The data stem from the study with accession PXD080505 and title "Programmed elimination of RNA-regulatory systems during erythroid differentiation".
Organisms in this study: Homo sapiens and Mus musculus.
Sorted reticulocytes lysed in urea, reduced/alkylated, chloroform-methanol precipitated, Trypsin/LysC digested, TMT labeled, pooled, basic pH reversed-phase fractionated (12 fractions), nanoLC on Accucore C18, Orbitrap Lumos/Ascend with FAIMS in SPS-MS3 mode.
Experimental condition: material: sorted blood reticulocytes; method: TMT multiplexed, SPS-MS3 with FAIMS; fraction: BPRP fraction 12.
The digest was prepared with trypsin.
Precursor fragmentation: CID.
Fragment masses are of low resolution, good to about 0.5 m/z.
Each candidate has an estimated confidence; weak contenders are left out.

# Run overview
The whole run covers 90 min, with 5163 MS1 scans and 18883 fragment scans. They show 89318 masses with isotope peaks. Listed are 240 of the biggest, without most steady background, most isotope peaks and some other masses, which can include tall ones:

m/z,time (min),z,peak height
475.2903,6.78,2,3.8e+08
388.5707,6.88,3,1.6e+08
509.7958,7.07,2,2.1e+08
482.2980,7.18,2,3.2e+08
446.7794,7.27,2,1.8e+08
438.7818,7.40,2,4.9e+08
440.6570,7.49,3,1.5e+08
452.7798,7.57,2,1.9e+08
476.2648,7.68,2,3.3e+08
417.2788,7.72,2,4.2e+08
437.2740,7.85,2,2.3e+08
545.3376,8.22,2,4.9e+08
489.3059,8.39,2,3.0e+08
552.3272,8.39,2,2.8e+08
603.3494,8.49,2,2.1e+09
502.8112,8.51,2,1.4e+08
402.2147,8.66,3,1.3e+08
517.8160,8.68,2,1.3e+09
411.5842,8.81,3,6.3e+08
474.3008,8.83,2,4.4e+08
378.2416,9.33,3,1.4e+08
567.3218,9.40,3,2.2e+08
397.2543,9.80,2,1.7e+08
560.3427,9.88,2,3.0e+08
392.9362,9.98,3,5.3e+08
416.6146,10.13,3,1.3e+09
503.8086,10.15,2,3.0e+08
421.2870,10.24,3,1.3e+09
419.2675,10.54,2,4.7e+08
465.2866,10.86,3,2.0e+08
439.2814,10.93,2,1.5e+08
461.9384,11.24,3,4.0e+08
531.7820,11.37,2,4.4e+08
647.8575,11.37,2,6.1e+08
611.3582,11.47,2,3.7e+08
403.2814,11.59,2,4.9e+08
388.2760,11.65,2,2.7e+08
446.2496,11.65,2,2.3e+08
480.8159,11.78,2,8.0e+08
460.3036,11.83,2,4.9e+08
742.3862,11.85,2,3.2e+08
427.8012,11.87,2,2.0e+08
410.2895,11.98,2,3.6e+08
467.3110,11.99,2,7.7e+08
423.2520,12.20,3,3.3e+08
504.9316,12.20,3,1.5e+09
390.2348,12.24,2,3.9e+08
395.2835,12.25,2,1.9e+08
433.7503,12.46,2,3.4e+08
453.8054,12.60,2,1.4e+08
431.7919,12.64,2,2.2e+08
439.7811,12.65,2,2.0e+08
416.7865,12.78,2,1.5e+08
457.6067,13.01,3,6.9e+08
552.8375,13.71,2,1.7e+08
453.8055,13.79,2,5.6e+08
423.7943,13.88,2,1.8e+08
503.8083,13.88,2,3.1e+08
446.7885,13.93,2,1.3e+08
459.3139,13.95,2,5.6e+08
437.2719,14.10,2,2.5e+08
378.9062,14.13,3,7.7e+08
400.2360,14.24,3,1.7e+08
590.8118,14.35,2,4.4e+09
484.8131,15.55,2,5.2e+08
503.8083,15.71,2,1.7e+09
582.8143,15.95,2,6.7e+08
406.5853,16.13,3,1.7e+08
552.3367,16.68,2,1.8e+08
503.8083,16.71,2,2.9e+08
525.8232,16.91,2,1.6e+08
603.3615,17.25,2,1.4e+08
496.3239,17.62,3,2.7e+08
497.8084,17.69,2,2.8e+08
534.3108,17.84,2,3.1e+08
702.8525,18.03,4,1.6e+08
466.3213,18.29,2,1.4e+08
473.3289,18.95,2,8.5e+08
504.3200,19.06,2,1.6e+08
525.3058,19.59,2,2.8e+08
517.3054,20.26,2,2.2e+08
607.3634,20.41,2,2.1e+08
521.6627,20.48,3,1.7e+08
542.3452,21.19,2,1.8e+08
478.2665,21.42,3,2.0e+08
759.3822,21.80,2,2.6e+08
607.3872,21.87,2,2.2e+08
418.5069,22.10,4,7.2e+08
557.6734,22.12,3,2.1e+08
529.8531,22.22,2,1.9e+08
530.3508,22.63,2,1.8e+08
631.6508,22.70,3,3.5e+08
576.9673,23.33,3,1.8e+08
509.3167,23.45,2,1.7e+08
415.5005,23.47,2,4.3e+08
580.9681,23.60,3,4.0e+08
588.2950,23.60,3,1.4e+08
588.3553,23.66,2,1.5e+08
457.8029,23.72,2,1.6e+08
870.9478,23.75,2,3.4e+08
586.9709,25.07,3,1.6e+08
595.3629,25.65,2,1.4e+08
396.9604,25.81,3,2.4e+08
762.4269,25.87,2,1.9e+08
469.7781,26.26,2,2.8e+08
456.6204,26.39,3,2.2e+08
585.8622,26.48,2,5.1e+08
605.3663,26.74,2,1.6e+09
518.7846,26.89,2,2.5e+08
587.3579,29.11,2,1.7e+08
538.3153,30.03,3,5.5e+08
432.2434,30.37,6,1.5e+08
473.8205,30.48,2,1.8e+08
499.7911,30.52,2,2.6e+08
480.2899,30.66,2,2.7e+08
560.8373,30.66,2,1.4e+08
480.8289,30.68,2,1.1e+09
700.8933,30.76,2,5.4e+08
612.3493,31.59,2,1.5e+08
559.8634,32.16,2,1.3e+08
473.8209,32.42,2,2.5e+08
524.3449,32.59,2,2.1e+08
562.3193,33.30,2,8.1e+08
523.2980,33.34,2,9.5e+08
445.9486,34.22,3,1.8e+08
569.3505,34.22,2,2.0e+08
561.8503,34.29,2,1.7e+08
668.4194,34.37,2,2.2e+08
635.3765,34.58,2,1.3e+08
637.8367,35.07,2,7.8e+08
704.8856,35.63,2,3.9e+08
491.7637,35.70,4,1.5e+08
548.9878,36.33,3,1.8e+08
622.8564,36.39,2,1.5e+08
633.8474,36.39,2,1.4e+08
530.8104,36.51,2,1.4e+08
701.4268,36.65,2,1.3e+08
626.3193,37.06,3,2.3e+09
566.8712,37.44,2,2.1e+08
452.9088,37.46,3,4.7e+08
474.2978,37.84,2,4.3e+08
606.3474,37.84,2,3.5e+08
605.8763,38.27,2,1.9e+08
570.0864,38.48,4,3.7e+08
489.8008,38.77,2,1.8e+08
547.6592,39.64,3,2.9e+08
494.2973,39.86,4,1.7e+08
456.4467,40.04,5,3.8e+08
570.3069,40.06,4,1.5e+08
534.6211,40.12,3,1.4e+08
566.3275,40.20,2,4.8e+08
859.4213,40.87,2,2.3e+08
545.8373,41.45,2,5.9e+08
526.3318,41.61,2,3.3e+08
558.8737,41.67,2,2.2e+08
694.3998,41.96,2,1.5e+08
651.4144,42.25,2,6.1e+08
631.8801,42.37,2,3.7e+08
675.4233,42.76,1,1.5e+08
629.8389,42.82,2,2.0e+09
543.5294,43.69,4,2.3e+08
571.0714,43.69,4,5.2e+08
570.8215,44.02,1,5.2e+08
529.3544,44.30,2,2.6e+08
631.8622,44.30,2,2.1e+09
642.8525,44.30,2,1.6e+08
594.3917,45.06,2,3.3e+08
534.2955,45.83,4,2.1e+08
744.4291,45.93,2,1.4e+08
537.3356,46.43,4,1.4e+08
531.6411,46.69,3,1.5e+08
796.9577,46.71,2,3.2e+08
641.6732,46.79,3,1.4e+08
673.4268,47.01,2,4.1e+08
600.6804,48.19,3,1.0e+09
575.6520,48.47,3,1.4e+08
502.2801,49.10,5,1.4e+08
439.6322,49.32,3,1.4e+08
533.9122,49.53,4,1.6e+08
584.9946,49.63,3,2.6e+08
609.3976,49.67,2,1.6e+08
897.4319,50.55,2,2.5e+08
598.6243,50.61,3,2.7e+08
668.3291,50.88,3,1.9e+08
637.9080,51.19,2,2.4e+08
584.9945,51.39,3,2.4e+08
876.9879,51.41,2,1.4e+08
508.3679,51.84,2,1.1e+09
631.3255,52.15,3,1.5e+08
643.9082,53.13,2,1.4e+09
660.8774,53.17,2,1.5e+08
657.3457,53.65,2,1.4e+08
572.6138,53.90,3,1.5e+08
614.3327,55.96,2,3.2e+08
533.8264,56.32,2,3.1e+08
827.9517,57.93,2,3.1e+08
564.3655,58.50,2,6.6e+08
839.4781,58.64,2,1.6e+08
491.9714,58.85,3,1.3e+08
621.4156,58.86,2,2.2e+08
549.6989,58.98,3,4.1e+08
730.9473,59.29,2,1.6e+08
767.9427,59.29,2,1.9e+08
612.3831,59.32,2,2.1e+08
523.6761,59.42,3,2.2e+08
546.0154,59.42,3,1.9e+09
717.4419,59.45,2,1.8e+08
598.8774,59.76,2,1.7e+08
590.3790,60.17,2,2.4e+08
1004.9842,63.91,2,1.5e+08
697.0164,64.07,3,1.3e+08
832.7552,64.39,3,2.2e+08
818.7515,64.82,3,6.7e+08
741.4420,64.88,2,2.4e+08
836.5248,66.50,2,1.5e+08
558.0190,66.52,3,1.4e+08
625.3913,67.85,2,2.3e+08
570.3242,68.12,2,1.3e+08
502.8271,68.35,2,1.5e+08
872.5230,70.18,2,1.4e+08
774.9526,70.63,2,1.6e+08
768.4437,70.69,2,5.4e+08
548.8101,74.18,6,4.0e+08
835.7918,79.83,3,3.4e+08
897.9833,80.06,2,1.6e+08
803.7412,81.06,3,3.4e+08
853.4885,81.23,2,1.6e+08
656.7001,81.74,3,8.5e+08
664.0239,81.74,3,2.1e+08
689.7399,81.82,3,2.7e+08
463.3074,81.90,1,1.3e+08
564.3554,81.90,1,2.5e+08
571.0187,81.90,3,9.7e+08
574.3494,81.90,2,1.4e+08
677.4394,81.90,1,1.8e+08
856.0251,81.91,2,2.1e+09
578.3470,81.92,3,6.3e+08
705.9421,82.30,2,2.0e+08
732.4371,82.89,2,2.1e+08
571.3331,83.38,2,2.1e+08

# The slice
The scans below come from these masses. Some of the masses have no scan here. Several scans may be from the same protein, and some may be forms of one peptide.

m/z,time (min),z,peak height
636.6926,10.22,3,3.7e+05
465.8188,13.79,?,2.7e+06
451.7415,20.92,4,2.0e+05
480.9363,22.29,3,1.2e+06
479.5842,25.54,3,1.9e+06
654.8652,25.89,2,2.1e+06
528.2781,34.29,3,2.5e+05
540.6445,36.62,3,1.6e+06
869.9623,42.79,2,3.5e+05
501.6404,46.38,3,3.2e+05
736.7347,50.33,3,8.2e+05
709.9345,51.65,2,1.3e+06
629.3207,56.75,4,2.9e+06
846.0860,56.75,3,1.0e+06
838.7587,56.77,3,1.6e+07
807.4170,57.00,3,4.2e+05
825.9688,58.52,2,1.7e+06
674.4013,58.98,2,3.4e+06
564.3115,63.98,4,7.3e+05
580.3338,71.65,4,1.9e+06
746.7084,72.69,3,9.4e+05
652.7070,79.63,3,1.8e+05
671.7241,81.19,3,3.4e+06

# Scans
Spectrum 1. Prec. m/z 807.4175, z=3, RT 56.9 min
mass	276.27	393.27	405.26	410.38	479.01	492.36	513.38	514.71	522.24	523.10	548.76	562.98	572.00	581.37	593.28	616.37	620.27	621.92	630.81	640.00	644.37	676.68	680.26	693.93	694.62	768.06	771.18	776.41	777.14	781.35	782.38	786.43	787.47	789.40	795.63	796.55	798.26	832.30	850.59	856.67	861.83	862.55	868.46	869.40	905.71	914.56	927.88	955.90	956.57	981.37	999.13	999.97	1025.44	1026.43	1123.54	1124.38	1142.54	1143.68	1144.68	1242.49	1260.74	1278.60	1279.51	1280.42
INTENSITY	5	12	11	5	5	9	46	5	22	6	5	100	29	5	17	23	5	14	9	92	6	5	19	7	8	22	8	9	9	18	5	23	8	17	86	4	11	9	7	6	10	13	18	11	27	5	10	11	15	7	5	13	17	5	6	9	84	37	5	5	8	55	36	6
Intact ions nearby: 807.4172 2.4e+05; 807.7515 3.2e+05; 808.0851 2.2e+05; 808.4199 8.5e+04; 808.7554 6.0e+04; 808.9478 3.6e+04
Match: (tmt)-LASDPQDSVPISLSTSTSETR - very strong
From: Mitotic-spindle organizing protein 2 (Mzt2, Q9CQ25)
Fragment assignments: 276.27 -> y2; 405.26 -> y3; 492.36 -> y4; 522.24 -> b8²⁺; 572.00 -> b9²⁺; 593.28 -> y5; 616.37 -> b4; 620.27 -> b10²⁺; 630.81 -> y12-H2O²⁺; 640.00 -> y12²⁺; 680.26 -> y6; 768.06 -> b13-H2O²⁺; 777.14 -> b13²⁺; 781.35 -> y7; 782.38 -> y7 13C; 868.46 -> y8; 869.40 -> y8 13C; 905.71 -> b16-H2O²⁺; 914.56 -> b16²⁺; 955.90 -> b17-H2O²⁺; 956.57 -> b7; 981.37 -> y9; 1025.44 -> b8-H2O; 1123.54 -> b20²⁺; 1142.54 -> b9; 1143.68 -> b9 13C; 1278.60 -> y12; 1279.51 -> y12 13C

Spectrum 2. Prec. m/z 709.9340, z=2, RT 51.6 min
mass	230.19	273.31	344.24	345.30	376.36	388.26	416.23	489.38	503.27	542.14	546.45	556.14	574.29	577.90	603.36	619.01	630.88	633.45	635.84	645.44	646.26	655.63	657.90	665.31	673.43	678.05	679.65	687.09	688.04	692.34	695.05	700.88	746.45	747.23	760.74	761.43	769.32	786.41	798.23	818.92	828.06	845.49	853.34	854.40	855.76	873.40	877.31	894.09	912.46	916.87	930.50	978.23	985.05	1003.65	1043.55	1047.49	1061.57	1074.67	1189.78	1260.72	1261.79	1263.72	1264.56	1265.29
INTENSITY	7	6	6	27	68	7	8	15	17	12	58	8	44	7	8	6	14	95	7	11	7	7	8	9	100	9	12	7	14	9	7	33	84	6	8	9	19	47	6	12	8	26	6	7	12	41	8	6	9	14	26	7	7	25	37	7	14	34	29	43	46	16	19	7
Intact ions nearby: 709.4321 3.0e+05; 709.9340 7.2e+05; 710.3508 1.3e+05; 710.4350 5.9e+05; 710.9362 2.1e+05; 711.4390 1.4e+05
Match: (tmt)-DASAVLSGIK(tmt) - very strong
From: Protein mono-ADP-ribosyltransferase PARP14 (Parp14, Q2EMV9)
Fragment assignments: 345.30 -> b1; 376.36 -> y1; 388.26 -> a2; 416.23 -> b2; 489.38 -> y2; 503.27 -> b3; 546.45 -> y3; 556.14 -> b4-H2O; 574.29 -> b4; 633.45 -> y4; 673.43 -> b5; 700.88 -> p-H2O²⁺; 746.45 -> y5; 786.41 -> b6; 845.49 -> y6; 873.40 -> b7; 912.46 -> b8-H2O; 930.50 -> b8; 1003.65 -> y8; 1043.55 -> b9; 1074.67 -> y9

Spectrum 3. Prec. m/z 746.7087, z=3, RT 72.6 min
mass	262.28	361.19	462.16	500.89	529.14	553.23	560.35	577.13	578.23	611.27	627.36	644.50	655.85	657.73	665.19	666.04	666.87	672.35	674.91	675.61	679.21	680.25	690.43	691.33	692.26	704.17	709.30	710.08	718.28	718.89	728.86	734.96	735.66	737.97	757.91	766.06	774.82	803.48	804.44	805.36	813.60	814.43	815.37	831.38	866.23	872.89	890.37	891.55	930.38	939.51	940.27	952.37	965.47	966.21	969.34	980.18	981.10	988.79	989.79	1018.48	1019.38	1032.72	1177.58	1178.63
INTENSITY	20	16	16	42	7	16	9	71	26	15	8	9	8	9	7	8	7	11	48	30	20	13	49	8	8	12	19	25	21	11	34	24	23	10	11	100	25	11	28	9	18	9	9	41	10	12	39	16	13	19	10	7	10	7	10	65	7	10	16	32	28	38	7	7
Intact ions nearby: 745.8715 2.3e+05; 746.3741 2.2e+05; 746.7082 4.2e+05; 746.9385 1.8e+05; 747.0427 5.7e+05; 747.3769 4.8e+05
Match: (tmt)-DWDSATLSNESLLDTVSR - very strong
From: Probable E3 ubiquitin-protein ligase HERC1 (HERC1, Q15751, Homo sapiens)
Fragment assignments: 262.28 -> y2; 361.19 -> y3; 462.16 -> y4; 577.13 -> y5; 578.23 -> y5 13C; 611.27 -> y11²⁺; 666.04 -> b10-H2O²⁺; 672.35 -> y6-H2O; 674.91 -> b10²⁺; 690.43 -> y6; 691.33 -> y6 13C; 718.28 -> b11²⁺ or y13²⁺; 766.06 -> b12-H2O²⁺; 774.82 -> b12²⁺; 803.48 -> y7; 804.44 -> b5; 805.36 -> b5 13C; 831.38 -> b13²⁺; 890.37 -> y8; 891.55 -> y8 13C; 930.38 -> b15-H2O²⁺; 939.51 -> b15²⁺; 980.18 -> b16-H2O²⁺; 1018.48 -> b7; 1032.72 -> b17²⁺

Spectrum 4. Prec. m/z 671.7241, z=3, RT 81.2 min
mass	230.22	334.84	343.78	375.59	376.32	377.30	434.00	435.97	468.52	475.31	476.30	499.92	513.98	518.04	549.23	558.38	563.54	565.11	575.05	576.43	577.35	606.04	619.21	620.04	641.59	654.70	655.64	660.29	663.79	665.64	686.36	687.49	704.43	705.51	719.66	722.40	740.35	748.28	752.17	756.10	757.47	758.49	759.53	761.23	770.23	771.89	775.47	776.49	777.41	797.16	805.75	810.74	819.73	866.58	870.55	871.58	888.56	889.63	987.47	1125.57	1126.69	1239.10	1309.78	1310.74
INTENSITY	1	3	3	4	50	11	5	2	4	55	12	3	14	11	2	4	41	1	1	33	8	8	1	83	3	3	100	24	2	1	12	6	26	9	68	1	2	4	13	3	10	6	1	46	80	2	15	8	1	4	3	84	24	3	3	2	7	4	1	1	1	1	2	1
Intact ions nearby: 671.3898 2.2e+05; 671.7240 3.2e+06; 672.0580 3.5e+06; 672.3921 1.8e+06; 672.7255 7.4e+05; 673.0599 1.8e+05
Match: (tmt)-SLHDALC(cam)VLAQTVK(tmt) - very strong
From: T-complex protein 1 subunit beta (Cct2, P80314)
Fragment assignments: 376.32 -> y1; 434.00 -> b6²⁺; 475.31 -> y2; 476.30 -> y2 13C; 513.98 -> b7²⁺; 558.38 -> y3-H2O; 563.54 -> b8²⁺; 576.43 -> y3; 577.35 -> y3 13C; 620.04 -> b9²⁺; 655.64 -> b10²⁺; 686.36 -> y4-H2O; 704.43 -> y4; 705.51 -> y4 13C; 719.66 -> b11²⁺; 757.47 -> y5-H2O; 770.23 -> b12²⁺; 775.47 -> y5; 776.49 -> y5 13C; 819.73 -> b13²⁺; 866.58 -> b6; 870.55 -> y6-H2O; 871.58 -> y6-H2O 13C; 888.56 -> y6; 889.63 -> y6 13C; 1125.57 -> b8; 1309.78 -> b10; 1310.74 -> b10 13C

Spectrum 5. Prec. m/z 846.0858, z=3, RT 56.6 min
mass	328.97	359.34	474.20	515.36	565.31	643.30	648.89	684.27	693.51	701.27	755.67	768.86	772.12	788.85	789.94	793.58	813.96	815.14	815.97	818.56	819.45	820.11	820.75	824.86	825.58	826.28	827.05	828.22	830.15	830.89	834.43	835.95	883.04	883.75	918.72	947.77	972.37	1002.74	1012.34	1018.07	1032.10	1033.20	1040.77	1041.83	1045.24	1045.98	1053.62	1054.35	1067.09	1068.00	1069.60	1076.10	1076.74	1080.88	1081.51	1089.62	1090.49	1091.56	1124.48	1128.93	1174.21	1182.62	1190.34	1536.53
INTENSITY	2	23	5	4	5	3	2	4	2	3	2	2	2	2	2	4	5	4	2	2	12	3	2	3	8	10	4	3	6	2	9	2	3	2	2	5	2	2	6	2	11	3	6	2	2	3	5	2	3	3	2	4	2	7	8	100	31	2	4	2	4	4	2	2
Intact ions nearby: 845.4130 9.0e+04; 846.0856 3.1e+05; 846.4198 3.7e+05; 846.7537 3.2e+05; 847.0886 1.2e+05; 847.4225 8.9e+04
Match: no confident match

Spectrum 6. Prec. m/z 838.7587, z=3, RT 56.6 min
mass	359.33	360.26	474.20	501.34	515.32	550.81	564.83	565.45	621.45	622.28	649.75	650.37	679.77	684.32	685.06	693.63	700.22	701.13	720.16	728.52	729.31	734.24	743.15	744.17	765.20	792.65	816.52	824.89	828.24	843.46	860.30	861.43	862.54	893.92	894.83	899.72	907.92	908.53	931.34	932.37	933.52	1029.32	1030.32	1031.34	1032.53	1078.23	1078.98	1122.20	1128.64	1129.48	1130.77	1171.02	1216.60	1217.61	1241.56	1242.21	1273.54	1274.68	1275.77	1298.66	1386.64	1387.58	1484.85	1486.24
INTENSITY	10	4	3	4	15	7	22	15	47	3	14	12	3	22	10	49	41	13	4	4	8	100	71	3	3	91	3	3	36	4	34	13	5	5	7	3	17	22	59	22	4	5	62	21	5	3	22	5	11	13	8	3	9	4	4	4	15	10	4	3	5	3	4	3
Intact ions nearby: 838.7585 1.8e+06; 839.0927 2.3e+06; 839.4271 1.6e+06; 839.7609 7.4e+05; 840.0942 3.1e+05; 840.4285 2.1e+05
Match: (tmt)-RQEEAWVIGSVVAC(cam)PEDSPR - very strong
From: Trifunctional purine biosynthetic protein adenosine-3 (Gart, Q64737)
Fragment assignments: 359.33 -> y3; 474.20 -> y4; 515.32 -> b6²⁺; 564.83 -> b7²⁺; 565.45 -> y10²⁺; 621.45 -> b8²⁺; 649.75 -> b9²⁺; 684.32 -> b10-H2O²⁺; 693.63 -> b10²⁺ or y13²⁺; 700.22 -> y6; 701.13 -> y6 13C; 743.15 -> b11²⁺ or y14²⁺; 792.65 -> b12²⁺; 828.24 -> b13²⁺; 843.46 -> b5; 860.30 -> y7; 861.43 -> y7 13C; 907.92 -> b14²⁺; 931.34 -> y8; 932.37 -> y8 13C; 1030.32 -> y9; 1031.34 -> y9 13C; 1078.98 -> b17²⁺; 1122.20 -> b18²⁺; 1128.64 -> b7; 1129.48 -> y10; 1216.60 -> y11; 1217.61 -> y11 13C; 1241.56 -> b8; 1273.54 -> y12; 1274.68 -> y12 13C; 1298.66 -> b9; 1386.64 -> y13; 1387.58 -> y13 13C; 1484.85 -> b11

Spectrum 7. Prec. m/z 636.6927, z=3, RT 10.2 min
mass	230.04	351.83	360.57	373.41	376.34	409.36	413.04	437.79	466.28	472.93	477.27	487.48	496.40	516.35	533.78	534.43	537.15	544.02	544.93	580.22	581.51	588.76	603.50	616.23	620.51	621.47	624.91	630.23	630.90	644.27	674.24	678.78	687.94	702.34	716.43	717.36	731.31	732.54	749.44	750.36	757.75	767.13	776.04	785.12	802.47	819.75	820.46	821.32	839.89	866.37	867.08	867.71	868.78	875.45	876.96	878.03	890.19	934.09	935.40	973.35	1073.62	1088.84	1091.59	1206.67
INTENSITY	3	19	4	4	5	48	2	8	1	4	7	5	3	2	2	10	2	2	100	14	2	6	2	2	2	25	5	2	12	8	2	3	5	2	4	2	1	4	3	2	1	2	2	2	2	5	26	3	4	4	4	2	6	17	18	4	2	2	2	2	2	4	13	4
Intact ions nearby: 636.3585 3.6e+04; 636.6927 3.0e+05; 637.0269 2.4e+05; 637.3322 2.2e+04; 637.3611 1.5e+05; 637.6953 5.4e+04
Match: (tmt)-K(tmt)DDGVDAQSGTK(tmt) - very strong
From: E3 ubiquitin-protein ligase HERC2 (Herc2, Q4U2R1)
Fragment assignments: 351.83 -> b2²⁺; 376.34 -> y1; 409.36 -> b3²⁺; 437.79 -> b4²⁺; 477.27 -> y2; 487.48 -> b5²⁺; 534.43 -> y3; 544.93 -> b6²⁺; 580.22 -> b7²⁺; 621.47 -> y4; 630.90 -> p-H2O³⁺; 687.94 -> b9²⁺; 702.34 -> b2; 716.43 -> b10²⁺; 732.54 -> y5-NH3; 749.44 -> y5; 820.46 -> y6; 821.32 -> y6 13C; 935.40 -> y7; 1088.84 -> b6; 1091.59 -> y9; 1206.67 -> y10

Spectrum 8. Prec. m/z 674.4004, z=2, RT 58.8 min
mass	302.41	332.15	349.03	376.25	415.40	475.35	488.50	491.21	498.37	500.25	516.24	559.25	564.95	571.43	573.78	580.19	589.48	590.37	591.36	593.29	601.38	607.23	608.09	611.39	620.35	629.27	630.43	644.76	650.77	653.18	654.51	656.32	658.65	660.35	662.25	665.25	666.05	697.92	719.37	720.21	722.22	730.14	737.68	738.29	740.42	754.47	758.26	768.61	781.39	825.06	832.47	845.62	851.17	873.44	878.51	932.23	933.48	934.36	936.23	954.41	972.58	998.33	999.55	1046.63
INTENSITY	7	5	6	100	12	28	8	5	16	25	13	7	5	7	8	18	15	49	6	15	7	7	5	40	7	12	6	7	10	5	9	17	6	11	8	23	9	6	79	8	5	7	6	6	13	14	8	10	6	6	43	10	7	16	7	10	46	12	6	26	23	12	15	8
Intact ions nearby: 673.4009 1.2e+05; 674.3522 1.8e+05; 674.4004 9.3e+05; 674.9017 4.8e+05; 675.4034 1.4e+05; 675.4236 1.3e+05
Match: TSLLTLEDVK(tmt) - very strong
From: ATP-dependent RNA helicase DHX29 (Dhx29, Q6PGC1)
Fragment assignments: 376.25 -> y1; 475.35 -> y2; 498.37 -> b5-H2O; 516.24 -> b5; 590.37 -> y3; 591.36 -> y3 13C; 601.38 -> a6; 611.39 -> b6-H2O; 629.27 -> b6; 630.43 -> b6 13C; 665.25 -> p-H2O²⁺; 719.37 -> y4; 720.21 -> y4 13C; 740.42 -> b7-H2O; 832.47 -> y5; 873.44 -> b8; 933.48 -> y6; 934.36 -> y6 13C; 954.41 -> b9-H2O; 972.58 -> b9; 1046.63 -> y7

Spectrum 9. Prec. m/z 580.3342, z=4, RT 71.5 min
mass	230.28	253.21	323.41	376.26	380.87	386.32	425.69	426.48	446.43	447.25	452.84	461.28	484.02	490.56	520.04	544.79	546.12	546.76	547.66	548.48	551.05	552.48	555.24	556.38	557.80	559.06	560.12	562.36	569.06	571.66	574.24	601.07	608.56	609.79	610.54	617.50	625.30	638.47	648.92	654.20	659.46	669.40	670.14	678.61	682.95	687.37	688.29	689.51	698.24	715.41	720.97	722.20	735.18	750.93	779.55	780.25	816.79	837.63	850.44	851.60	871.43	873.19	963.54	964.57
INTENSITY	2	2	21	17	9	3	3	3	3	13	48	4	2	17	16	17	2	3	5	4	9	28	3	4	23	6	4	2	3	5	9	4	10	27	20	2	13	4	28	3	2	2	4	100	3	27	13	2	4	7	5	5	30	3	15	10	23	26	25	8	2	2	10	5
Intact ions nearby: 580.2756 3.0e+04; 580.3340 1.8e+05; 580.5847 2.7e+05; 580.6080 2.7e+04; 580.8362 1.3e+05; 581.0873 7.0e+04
Match: (tmt)-SGSLLYLHDTLEDIK(tmt)R - very strong
From: Deubiquitinating protein VCPIP1 (Vcpip1, Q8CDG3)
Fragment assignments: 323.41 -> y3²⁺; 380.87 -> y4²⁺; 452.84 -> y9³⁺; 461.28 -> b3; 490.56 -> y10³⁺; 544.79 -> y11³⁺; 551.05 -> b8²⁺; 552.48 -> y7²⁺; 556.38 -> b4-H2O; 574.24 -> b4; 608.56 -> b9²⁺; 609.79 -> y8²⁺; 678.61 -> y9²⁺; 687.37 -> b5; 688.29 -> b5 13C; 735.18 -> y10²⁺; 780.25 -> b12²⁺; 816.79 -> y11²⁺; 837.63 -> b13²⁺; 850.44 -> b6; 851.60 -> b6 13C; 873.19 -> y12²⁺; 963.54 -> b7; 964.57 -> b7 13C

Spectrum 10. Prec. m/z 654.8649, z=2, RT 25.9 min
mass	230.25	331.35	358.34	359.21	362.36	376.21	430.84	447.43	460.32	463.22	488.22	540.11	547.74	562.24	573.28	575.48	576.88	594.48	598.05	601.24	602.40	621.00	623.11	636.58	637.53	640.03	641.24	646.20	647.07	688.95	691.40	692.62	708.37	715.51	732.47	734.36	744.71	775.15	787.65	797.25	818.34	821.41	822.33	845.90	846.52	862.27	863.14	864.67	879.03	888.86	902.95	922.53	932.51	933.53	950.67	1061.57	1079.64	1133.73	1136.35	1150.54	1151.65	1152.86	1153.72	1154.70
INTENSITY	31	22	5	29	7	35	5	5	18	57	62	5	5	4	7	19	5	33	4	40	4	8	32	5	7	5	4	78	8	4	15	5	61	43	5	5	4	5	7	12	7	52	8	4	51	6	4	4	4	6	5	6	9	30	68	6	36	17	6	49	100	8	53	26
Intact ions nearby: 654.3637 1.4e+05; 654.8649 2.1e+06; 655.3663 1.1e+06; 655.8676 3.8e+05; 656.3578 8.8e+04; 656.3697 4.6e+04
Match: (tmt)-EELNMSK(tmt) - very strong
From: Deubiquitinating protein VCPIP1 (Vcpip1, Q8CDG3)
Fragment assignments: 331.35 -> a1; 358.34 -> y1-H2O; 359.21 -> b1; 376.21 -> y1; 460.32 -> a2; 463.22 -> y2; 488.22 -> b2; 573.28 -> a3; 594.48 -> y3; 601.24 -> b3; 602.40 -> b3 13C; 646.20 -> p-H2O²⁺; 691.40 -> y4-NH3; 708.37 -> y4; 715.51 -> b4; 821.41 -> y5; 822.33 -> y5 13C; 846.52 -> b5; 932.51 -> y6-H2O; 933.53 -> b6; 950.67 -> y6

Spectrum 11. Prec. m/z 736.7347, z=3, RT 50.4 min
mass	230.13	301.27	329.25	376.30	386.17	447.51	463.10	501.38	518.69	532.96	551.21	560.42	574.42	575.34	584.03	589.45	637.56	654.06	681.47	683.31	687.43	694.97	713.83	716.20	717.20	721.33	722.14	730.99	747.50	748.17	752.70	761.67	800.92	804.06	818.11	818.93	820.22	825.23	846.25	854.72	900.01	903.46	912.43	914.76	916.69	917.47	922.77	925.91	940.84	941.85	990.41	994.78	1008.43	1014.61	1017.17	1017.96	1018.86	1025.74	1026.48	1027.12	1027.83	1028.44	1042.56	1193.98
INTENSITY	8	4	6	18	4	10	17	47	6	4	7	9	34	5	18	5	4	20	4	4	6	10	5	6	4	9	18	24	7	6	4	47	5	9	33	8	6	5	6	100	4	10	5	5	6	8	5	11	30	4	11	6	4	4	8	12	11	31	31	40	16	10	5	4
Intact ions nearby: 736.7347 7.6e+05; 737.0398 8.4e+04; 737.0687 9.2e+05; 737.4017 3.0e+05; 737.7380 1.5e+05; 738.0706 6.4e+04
Match: (tmt)-VGDVQGQELESQLPTK(tmt) plus a sodium ion in place of a proton (+21.982 Da), site not determined - weak
From: Deubiquitinating protein VCPIP1 (Vcpip1, Q8CDG3), if the peptide is right
Fragment assignments: 301.27 -> a1; 329.25 -> b1; 376.30 -> y1; 386.17 -> b2; 501.38 -> b3; 574.42 -> y3; 575.34 -> y3 13C; 584.03 -> y8²⁺; 654.06 -> b10²⁺; 687.43 -> y4; 730.99 -> p-H2O³⁺; 761.67 -> b12²⁺; 818.11 -> b13²⁺; 854.72 -> y13²⁺; 903.46 -> y14-NH3²⁺ or y14-H2O²⁺; 940.84 -> y15²⁺; 1042.56 -> b8

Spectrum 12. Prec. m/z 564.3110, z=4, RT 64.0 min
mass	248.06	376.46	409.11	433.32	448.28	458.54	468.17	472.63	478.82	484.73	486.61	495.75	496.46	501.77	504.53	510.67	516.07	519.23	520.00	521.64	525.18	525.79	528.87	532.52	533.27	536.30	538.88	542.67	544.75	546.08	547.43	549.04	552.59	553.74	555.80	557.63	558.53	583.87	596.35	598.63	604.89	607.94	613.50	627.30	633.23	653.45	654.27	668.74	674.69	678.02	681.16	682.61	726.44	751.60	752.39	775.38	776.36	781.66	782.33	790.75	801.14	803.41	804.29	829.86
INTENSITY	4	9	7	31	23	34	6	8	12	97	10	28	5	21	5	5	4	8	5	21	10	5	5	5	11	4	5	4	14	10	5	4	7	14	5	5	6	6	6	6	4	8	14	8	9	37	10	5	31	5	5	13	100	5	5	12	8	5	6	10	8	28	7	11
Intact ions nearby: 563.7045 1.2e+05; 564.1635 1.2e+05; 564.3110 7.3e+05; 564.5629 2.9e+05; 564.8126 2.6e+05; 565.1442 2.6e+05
Match: not identified

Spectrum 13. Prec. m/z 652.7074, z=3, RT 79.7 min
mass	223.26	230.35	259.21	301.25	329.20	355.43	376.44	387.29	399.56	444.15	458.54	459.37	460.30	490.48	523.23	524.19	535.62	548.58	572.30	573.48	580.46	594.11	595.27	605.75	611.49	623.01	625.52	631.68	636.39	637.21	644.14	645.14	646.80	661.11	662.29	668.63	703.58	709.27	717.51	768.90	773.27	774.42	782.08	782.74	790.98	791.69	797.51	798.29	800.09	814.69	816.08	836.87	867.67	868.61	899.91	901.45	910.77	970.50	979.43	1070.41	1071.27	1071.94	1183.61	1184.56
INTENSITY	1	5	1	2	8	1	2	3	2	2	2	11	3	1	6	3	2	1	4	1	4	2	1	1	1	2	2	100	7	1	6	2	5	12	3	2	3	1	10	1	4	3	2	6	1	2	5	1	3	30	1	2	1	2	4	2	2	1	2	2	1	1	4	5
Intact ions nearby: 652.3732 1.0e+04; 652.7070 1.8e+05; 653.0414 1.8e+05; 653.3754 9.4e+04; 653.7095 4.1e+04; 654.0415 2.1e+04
Match: (tmt)-VPLEELC(cam)LHIM(ox)K(tmt) - very strong
From: ATP-dependent RNA helicase DHX29 (Dhx29, Q6PGC1)
Fragment assignments: 329.20 -> b1; 523.23 -> y2; 524.19 -> y2 13C; 580.46 -> y7²⁺; 636.39 -> y3; 637.21 -> y3 13C; 646.80 -> p-H2O³⁺; 661.11 -> b9²⁺; 717.51 -> b10²⁺; 773.27 -> y4; 782.08 -> b11-H2O²⁺; 797.51 -> b5; 814.69 -> y11²⁺; 1183.61 -> b8

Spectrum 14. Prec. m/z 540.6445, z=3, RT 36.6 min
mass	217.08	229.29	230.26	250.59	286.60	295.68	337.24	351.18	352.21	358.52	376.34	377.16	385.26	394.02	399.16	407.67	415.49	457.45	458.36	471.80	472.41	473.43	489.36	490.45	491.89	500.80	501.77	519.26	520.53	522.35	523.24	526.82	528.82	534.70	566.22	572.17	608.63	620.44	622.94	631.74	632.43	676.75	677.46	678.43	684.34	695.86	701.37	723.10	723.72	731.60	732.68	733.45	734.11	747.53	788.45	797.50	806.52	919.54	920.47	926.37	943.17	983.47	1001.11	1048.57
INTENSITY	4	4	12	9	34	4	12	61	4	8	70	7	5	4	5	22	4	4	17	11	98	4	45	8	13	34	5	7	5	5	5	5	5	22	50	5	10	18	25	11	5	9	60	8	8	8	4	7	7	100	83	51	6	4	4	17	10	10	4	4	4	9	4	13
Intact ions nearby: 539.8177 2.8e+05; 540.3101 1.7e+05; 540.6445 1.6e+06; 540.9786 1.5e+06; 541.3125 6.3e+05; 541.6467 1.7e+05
Match: (tmt)-ARDEIEGMIK(tmt) - very strong
From: Protein mono-ADP-ribosyltransferase PARP14 (Parp14, Q2EMV9)
Fragment assignments: 229.29 -> b2²⁺; 286.60 -> b3²⁺; 351.18 -> b4²⁺; 376.34 -> y1; 377.16 -> y1 13C; 407.67 -> b5²⁺; 457.45 -> b2; 472.41 -> b6²⁺; 489.36 -> y2; 490.45 -> y2 13C; 491.89 -> b7-H2O²⁺; 500.80 -> b7²⁺; 534.70 -> p-H2O³⁺; 566.22 -> b8²⁺; 620.44 -> y3; 622.94 -> b9²⁺; 677.46 -> y4; 678.43 -> y4 13C; 684.34 -> b4-NH3; 701.37 -> b4; 788.45 -> y5-H2O; 797.50 -> b5-NH3; 806.52 -> y5; 919.54 -> y6; 920.47 -> y6 13C; 1048.57 -> y7

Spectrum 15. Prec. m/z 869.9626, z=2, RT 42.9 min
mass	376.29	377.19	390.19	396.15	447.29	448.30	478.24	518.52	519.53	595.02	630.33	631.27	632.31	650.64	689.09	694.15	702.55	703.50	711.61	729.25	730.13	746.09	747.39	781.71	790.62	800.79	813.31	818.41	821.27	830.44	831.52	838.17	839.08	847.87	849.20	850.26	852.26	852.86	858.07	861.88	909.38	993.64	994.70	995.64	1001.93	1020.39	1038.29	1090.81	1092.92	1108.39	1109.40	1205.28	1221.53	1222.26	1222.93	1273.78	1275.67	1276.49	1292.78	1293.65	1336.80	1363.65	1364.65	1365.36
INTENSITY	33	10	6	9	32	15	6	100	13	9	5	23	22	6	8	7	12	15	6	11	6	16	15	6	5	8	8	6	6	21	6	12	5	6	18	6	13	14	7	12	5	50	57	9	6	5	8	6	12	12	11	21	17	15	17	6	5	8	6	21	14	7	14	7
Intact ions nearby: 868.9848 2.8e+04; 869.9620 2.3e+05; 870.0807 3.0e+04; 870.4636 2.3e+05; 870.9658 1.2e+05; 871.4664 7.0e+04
Match: NSTTDQVYQAIAAK(tmt) - very strong
From: Sorting nexin-27 (Snx27, Q3UHD6)
Fragment assignments: 376.29 -> y1; 377.19 -> y1 13C; 447.29 -> y2; 518.52 -> y3; 519.53 -> y3 13C; 630.33 -> b6-NH3; 631.27 -> y4; 702.55 -> y5; 729.25 -> b7-NH3; 730.13 -> b7-NH3 13C; 746.09 -> b7; 830.44 -> y6; 831.52 -> y6 13C; 909.38 -> b8; 993.64 -> y7; 1020.39 -> b9-NH3; 1108.39 -> b10; 1221.53 -> b11; 1275.67 -> b12-NH3; 1292.78 -> b12; 1363.65 -> b13

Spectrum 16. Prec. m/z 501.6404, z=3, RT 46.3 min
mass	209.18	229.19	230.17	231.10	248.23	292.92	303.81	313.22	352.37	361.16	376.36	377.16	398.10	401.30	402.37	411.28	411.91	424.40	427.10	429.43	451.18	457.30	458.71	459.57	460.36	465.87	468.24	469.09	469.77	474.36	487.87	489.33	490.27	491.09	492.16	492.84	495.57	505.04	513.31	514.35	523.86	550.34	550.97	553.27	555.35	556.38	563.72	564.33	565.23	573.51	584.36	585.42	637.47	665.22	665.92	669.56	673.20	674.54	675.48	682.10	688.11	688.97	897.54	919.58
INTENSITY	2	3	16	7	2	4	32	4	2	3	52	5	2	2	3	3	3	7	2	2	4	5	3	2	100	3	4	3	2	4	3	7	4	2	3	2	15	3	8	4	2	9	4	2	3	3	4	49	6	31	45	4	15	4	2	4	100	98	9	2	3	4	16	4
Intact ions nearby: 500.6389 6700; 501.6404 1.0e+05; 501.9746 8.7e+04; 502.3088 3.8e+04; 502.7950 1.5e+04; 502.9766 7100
Match: (tmt)-GGIVLIDAHK(tmt), carrying a sodium ion in place of a proton (+21.982 Da) at an undetermined site - strong
From: Probable E3 ubiquitin-protein ligase HERC1 (HERC1, Q15751, Homo sapiens)
Fragment assignments: 376.36 -> y1; 377.16 -> y1 13C; 457.30 -> b3; 460.36 -> b7²⁺; 474.36 -> y6²⁺; 513.31 -> y2; 523.86 -> y7²⁺; 556.38 -> b4; 564.33 -> b9²⁺; 584.36 -> y3; 585.42 -> y3 13C; 669.56 -> b5; 919.58 -> b7

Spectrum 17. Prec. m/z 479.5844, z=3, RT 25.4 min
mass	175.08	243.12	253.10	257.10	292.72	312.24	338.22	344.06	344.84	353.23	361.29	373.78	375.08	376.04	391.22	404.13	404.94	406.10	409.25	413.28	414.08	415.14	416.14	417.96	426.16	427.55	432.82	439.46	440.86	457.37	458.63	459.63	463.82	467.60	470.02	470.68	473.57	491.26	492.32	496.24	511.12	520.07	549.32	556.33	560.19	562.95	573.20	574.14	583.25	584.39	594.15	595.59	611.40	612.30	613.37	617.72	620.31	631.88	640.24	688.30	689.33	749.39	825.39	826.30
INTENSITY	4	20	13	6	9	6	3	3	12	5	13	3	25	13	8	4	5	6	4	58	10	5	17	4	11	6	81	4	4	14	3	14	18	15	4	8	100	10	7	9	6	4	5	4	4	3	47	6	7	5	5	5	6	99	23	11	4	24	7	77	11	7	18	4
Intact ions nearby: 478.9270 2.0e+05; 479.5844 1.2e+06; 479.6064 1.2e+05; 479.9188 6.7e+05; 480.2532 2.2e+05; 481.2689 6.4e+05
Match: (tmt)-WPVHDFNHR - very strong
From: Probable E3 ubiquitin-protein ligase HERC1 (HERC1, Q15751, Homo sapiens)
Fragment assignments: 175.08 -> y1; 312.24 -> y2; 344.84 -> y5²⁺; 375.08 -> b4²⁺; 413.28 -> y6²⁺; 416.14 -> b1; 426.16 -> y3; 432.82 -> b5²⁺; 473.57 -> p-H2O³⁺; 573.20 -> y4; 574.14 -> y4 13C; 612.30 -> b3; 613.37 -> b3 13C; 631.88 -> b8²⁺; 688.30 -> y5; 689.33 -> y5 13C; 749.39 -> b4; 825.39 -> y6; 826.30 -> y6 13C

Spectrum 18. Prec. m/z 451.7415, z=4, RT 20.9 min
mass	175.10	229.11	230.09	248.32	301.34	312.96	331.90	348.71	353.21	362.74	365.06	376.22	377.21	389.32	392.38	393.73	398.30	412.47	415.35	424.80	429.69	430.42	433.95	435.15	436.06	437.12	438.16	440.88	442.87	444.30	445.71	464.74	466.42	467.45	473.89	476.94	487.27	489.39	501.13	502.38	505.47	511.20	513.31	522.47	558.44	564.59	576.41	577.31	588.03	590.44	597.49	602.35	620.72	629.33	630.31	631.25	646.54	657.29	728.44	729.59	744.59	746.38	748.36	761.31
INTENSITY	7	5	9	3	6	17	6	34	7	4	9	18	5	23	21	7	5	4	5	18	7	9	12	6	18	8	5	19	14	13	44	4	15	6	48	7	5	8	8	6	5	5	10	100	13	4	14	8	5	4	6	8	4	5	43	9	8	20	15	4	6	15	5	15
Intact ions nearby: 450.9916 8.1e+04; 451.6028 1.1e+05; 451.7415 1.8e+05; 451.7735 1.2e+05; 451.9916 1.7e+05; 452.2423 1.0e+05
Match: (tmt)-TVAEMPPAQDHK(tmt) with a sodium ion in place of a proton (+21.982 Da); the site is not settled - strong
From: Trifunctional purine biosynthetic protein adenosine-3 (Gart, Q64737)
Fragment assignments: 348.71 -> y7³⁺; 376.22 -> y1; 377.21 -> y1 13C; 392.38 -> y8³⁺; 473.89 -> y6²⁺; 501.13 -> b3; 513.31 -> y2; 522.47 -> y7²⁺; 602.35 -> a4; 630.31 -> b4; 631.25 -> b4 13C; 761.31 -> b5

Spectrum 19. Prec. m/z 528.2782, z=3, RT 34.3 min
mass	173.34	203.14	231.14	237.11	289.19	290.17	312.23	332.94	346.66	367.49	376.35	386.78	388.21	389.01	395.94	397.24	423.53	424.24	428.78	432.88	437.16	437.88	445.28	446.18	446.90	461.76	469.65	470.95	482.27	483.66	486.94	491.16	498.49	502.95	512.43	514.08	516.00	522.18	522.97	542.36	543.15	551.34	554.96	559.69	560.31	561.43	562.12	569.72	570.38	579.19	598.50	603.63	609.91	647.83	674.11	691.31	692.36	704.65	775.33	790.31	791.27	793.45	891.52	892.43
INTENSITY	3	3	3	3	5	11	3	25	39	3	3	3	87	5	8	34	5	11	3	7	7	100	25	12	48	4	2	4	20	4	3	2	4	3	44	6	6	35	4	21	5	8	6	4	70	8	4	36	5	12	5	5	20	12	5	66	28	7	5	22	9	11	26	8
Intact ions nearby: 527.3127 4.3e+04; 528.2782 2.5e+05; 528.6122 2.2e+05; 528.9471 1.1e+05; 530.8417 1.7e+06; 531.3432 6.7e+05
Match: (tmt)-HDPLTVMDGVNR - very strong
From: E3 ubiquitin-protein ligase HERC2 (Herc2, Q4U2R1)
Fragment assignments: 289.19 -> y2; 290.17 -> b3²⁺; 346.66 -> y6²⁺ or b4²⁺; 388.21 -> y3; 389.01 -> y3 13C; 395.94 -> y7²⁺; 397.24 -> b5²⁺; 437.88 -> b6-H2O²⁺ or y8-NH3²⁺; 445.28 -> y4; 446.90 -> b6²⁺; 482.27 -> b2; 502.95 -> y9²⁺; 512.43 -> b7²⁺; 522.18 -> p-H2O³⁺; 542.36 -> y10-H2O²⁺ or y5-H2O; 551.34 -> a3 or y10²⁺; 560.31 -> y5; 561.43 -> y5 13C; 569.72 -> b8²⁺; 579.19 -> b3; 598.50 -> b9²⁺; 647.83 -> b10²⁺; 691.31 -> y6; 790.31 -> y7; 791.27 -> y7 13C; 793.45 -> b5; 891.52 -> y8

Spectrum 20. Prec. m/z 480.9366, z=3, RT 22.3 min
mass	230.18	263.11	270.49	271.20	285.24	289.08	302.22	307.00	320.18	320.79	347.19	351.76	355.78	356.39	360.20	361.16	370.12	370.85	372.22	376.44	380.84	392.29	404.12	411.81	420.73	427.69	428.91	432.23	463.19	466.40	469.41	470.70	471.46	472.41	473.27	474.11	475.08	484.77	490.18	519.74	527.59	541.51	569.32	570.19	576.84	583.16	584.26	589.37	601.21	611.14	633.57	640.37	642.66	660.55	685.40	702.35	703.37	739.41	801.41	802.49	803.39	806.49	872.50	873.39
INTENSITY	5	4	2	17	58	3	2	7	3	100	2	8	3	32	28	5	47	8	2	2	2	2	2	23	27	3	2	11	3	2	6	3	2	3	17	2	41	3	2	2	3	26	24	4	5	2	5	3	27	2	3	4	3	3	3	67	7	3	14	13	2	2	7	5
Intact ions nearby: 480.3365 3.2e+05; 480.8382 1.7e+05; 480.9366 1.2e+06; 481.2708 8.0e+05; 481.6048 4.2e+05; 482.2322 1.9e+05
Match: (tmt)-MAHAVTQLANR - very strong
From: T-complex protein 1 subunit beta (Cct2, P80314)
Fragment assignments: 271.20 -> y2-H2O; 285.24 -> b3²⁺; 289.08 -> y2; 320.79 -> b4²⁺; 351.76 -> y6²⁺; 360.20 -> y3; 370.12 -> b5²⁺; 411.81 -> b6-H2O²⁺; 420.73 -> b6²⁺; 432.23 -> b2; 473.27 -> y4; 474.11 -> y4 13C; 475.08 -> p-H2O³⁺; 484.77 -> b7²⁺; 541.51 -> b8²⁺; 569.32 -> b3; 570.19 -> b3 13C; 576.84 -> b9²⁺; 601.21 -> y5; 640.37 -> b4; 702.35 -> y6; 703.37 -> y6 13C; 739.41 -> b5; 801.41 -> y7; 872.50 -> y8; 873.39 -> y8 13C

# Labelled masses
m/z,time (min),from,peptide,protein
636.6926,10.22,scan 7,(tmt)-K(tmt)DDGVDAQSGTK(tmt),Herc2
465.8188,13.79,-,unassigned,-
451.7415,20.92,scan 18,(tmt)-TVAEMPPAQDHK(tmt) + a sodium ion in place of a proton (+21.982 Da) (site open),Gart
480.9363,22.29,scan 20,(tmt)-MAHAVTQLANR,Cct2
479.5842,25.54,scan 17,(tmt)-WPVHDFNHR,HERC1
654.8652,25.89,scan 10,(tmt)-EELNMSK(tmt),Vcpip1
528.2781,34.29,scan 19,(tmt)-HDPLTVMDGVNR,Herc2
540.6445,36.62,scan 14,(tmt)-ARDEIEGMIK(tmt),Parp14
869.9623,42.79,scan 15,NSTTDQVYQAIAAK(tmt),Snx27
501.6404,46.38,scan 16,"(tmt)-GGIVLIDAHK(tmt), carrying a sodium ion in place of a proton (+21.982 Da) at an undetermined site",HERC1
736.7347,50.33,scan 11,(tmt)-VGDVQGQELESQLPTK(tmt) with a sodium ion in place of a proton (+21.982 Da); the site is not settled (only a guess),"Vcpip1, if the peptide is right"
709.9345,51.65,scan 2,(tmt)-DASAVLSGIK(tmt),Parp14
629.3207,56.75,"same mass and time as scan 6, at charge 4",(tmt)-RQEEAWVIGSVVAC(cam)PEDSPR,Gart
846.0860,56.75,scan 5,unassigned,-
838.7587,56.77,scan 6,(tmt)-RQEEAWVIGSVVAC(cam)PEDSPR,Gart
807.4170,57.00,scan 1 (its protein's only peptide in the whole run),(tmt)-LASDPQDSVPISLSTSTSETR,Mzt2 (rests on one peptide)
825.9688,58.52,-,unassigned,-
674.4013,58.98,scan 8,TSLLTLEDVK(tmt),Dhx29
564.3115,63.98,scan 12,unassigned,-
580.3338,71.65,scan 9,(tmt)-SGSLLYLHDTLEDIK(tmt)R,Vcpip1
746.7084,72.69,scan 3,(tmt)-DWDSATLSNESLLDTVSR,HERC1
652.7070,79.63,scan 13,(tmt)-VPLEELC(cam)LHIM(ox)K(tmt),Dhx29
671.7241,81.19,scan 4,(tmt)-SLHDALC(cam)VLAQTVK(tmt),Cct2

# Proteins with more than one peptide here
- Scans 2 and 14: 2 peptides of Protein mono-ADP-ribosyltransferase PARP14 (Parp14, Q2EMV9). These scans cover residues 384-393 and 1523-1532 of its 1817 residues.
- Scans 3, 16 and 17: 3 peptides of Probable E3 ubiquitin-protein ligase HERC1 (HERC1, Q15751, Homo sapiens). These scans cover residues 1248-1265, 2095-2103 and 3617-3626 of its 4861 residues.
- Scans 4 and 20: 2 peptides of T-complex protein 1 subunit beta (Cct2, P80314). These scans cover residues 389-402 and 417-427 of its 535 residues.
- Scans 6 and 18: 2 peptides of Trifunctional purine biosynthetic protein adenosine-3 (Gart, Q64737). These scans cover residues 208-219 and 756-775 of its 1010 residues.
- Scans 7 and 19: 2 peptides of E3 ubiquitin-protein ligase HERC2 (Herc2, Q4U2R1). These scans cover residues 62-73 and 3654-3665 of its 4836 residues.
- Scans 8 and 13: 2 peptides of ATP-dependent RNA helicase DHX29 (Dhx29, Q6PGC1). These scans cover residues 1012-1023 and 1168-1177 of its 1365 residues.
- Scans 9 and 10: 2 peptides of Deubiquitinating protein VCPIP1 (Vcpip1, Q8CDG3). These scans cover residues 184-199 and 704-710 of its 1220 residues. Scan 11 may belong here too.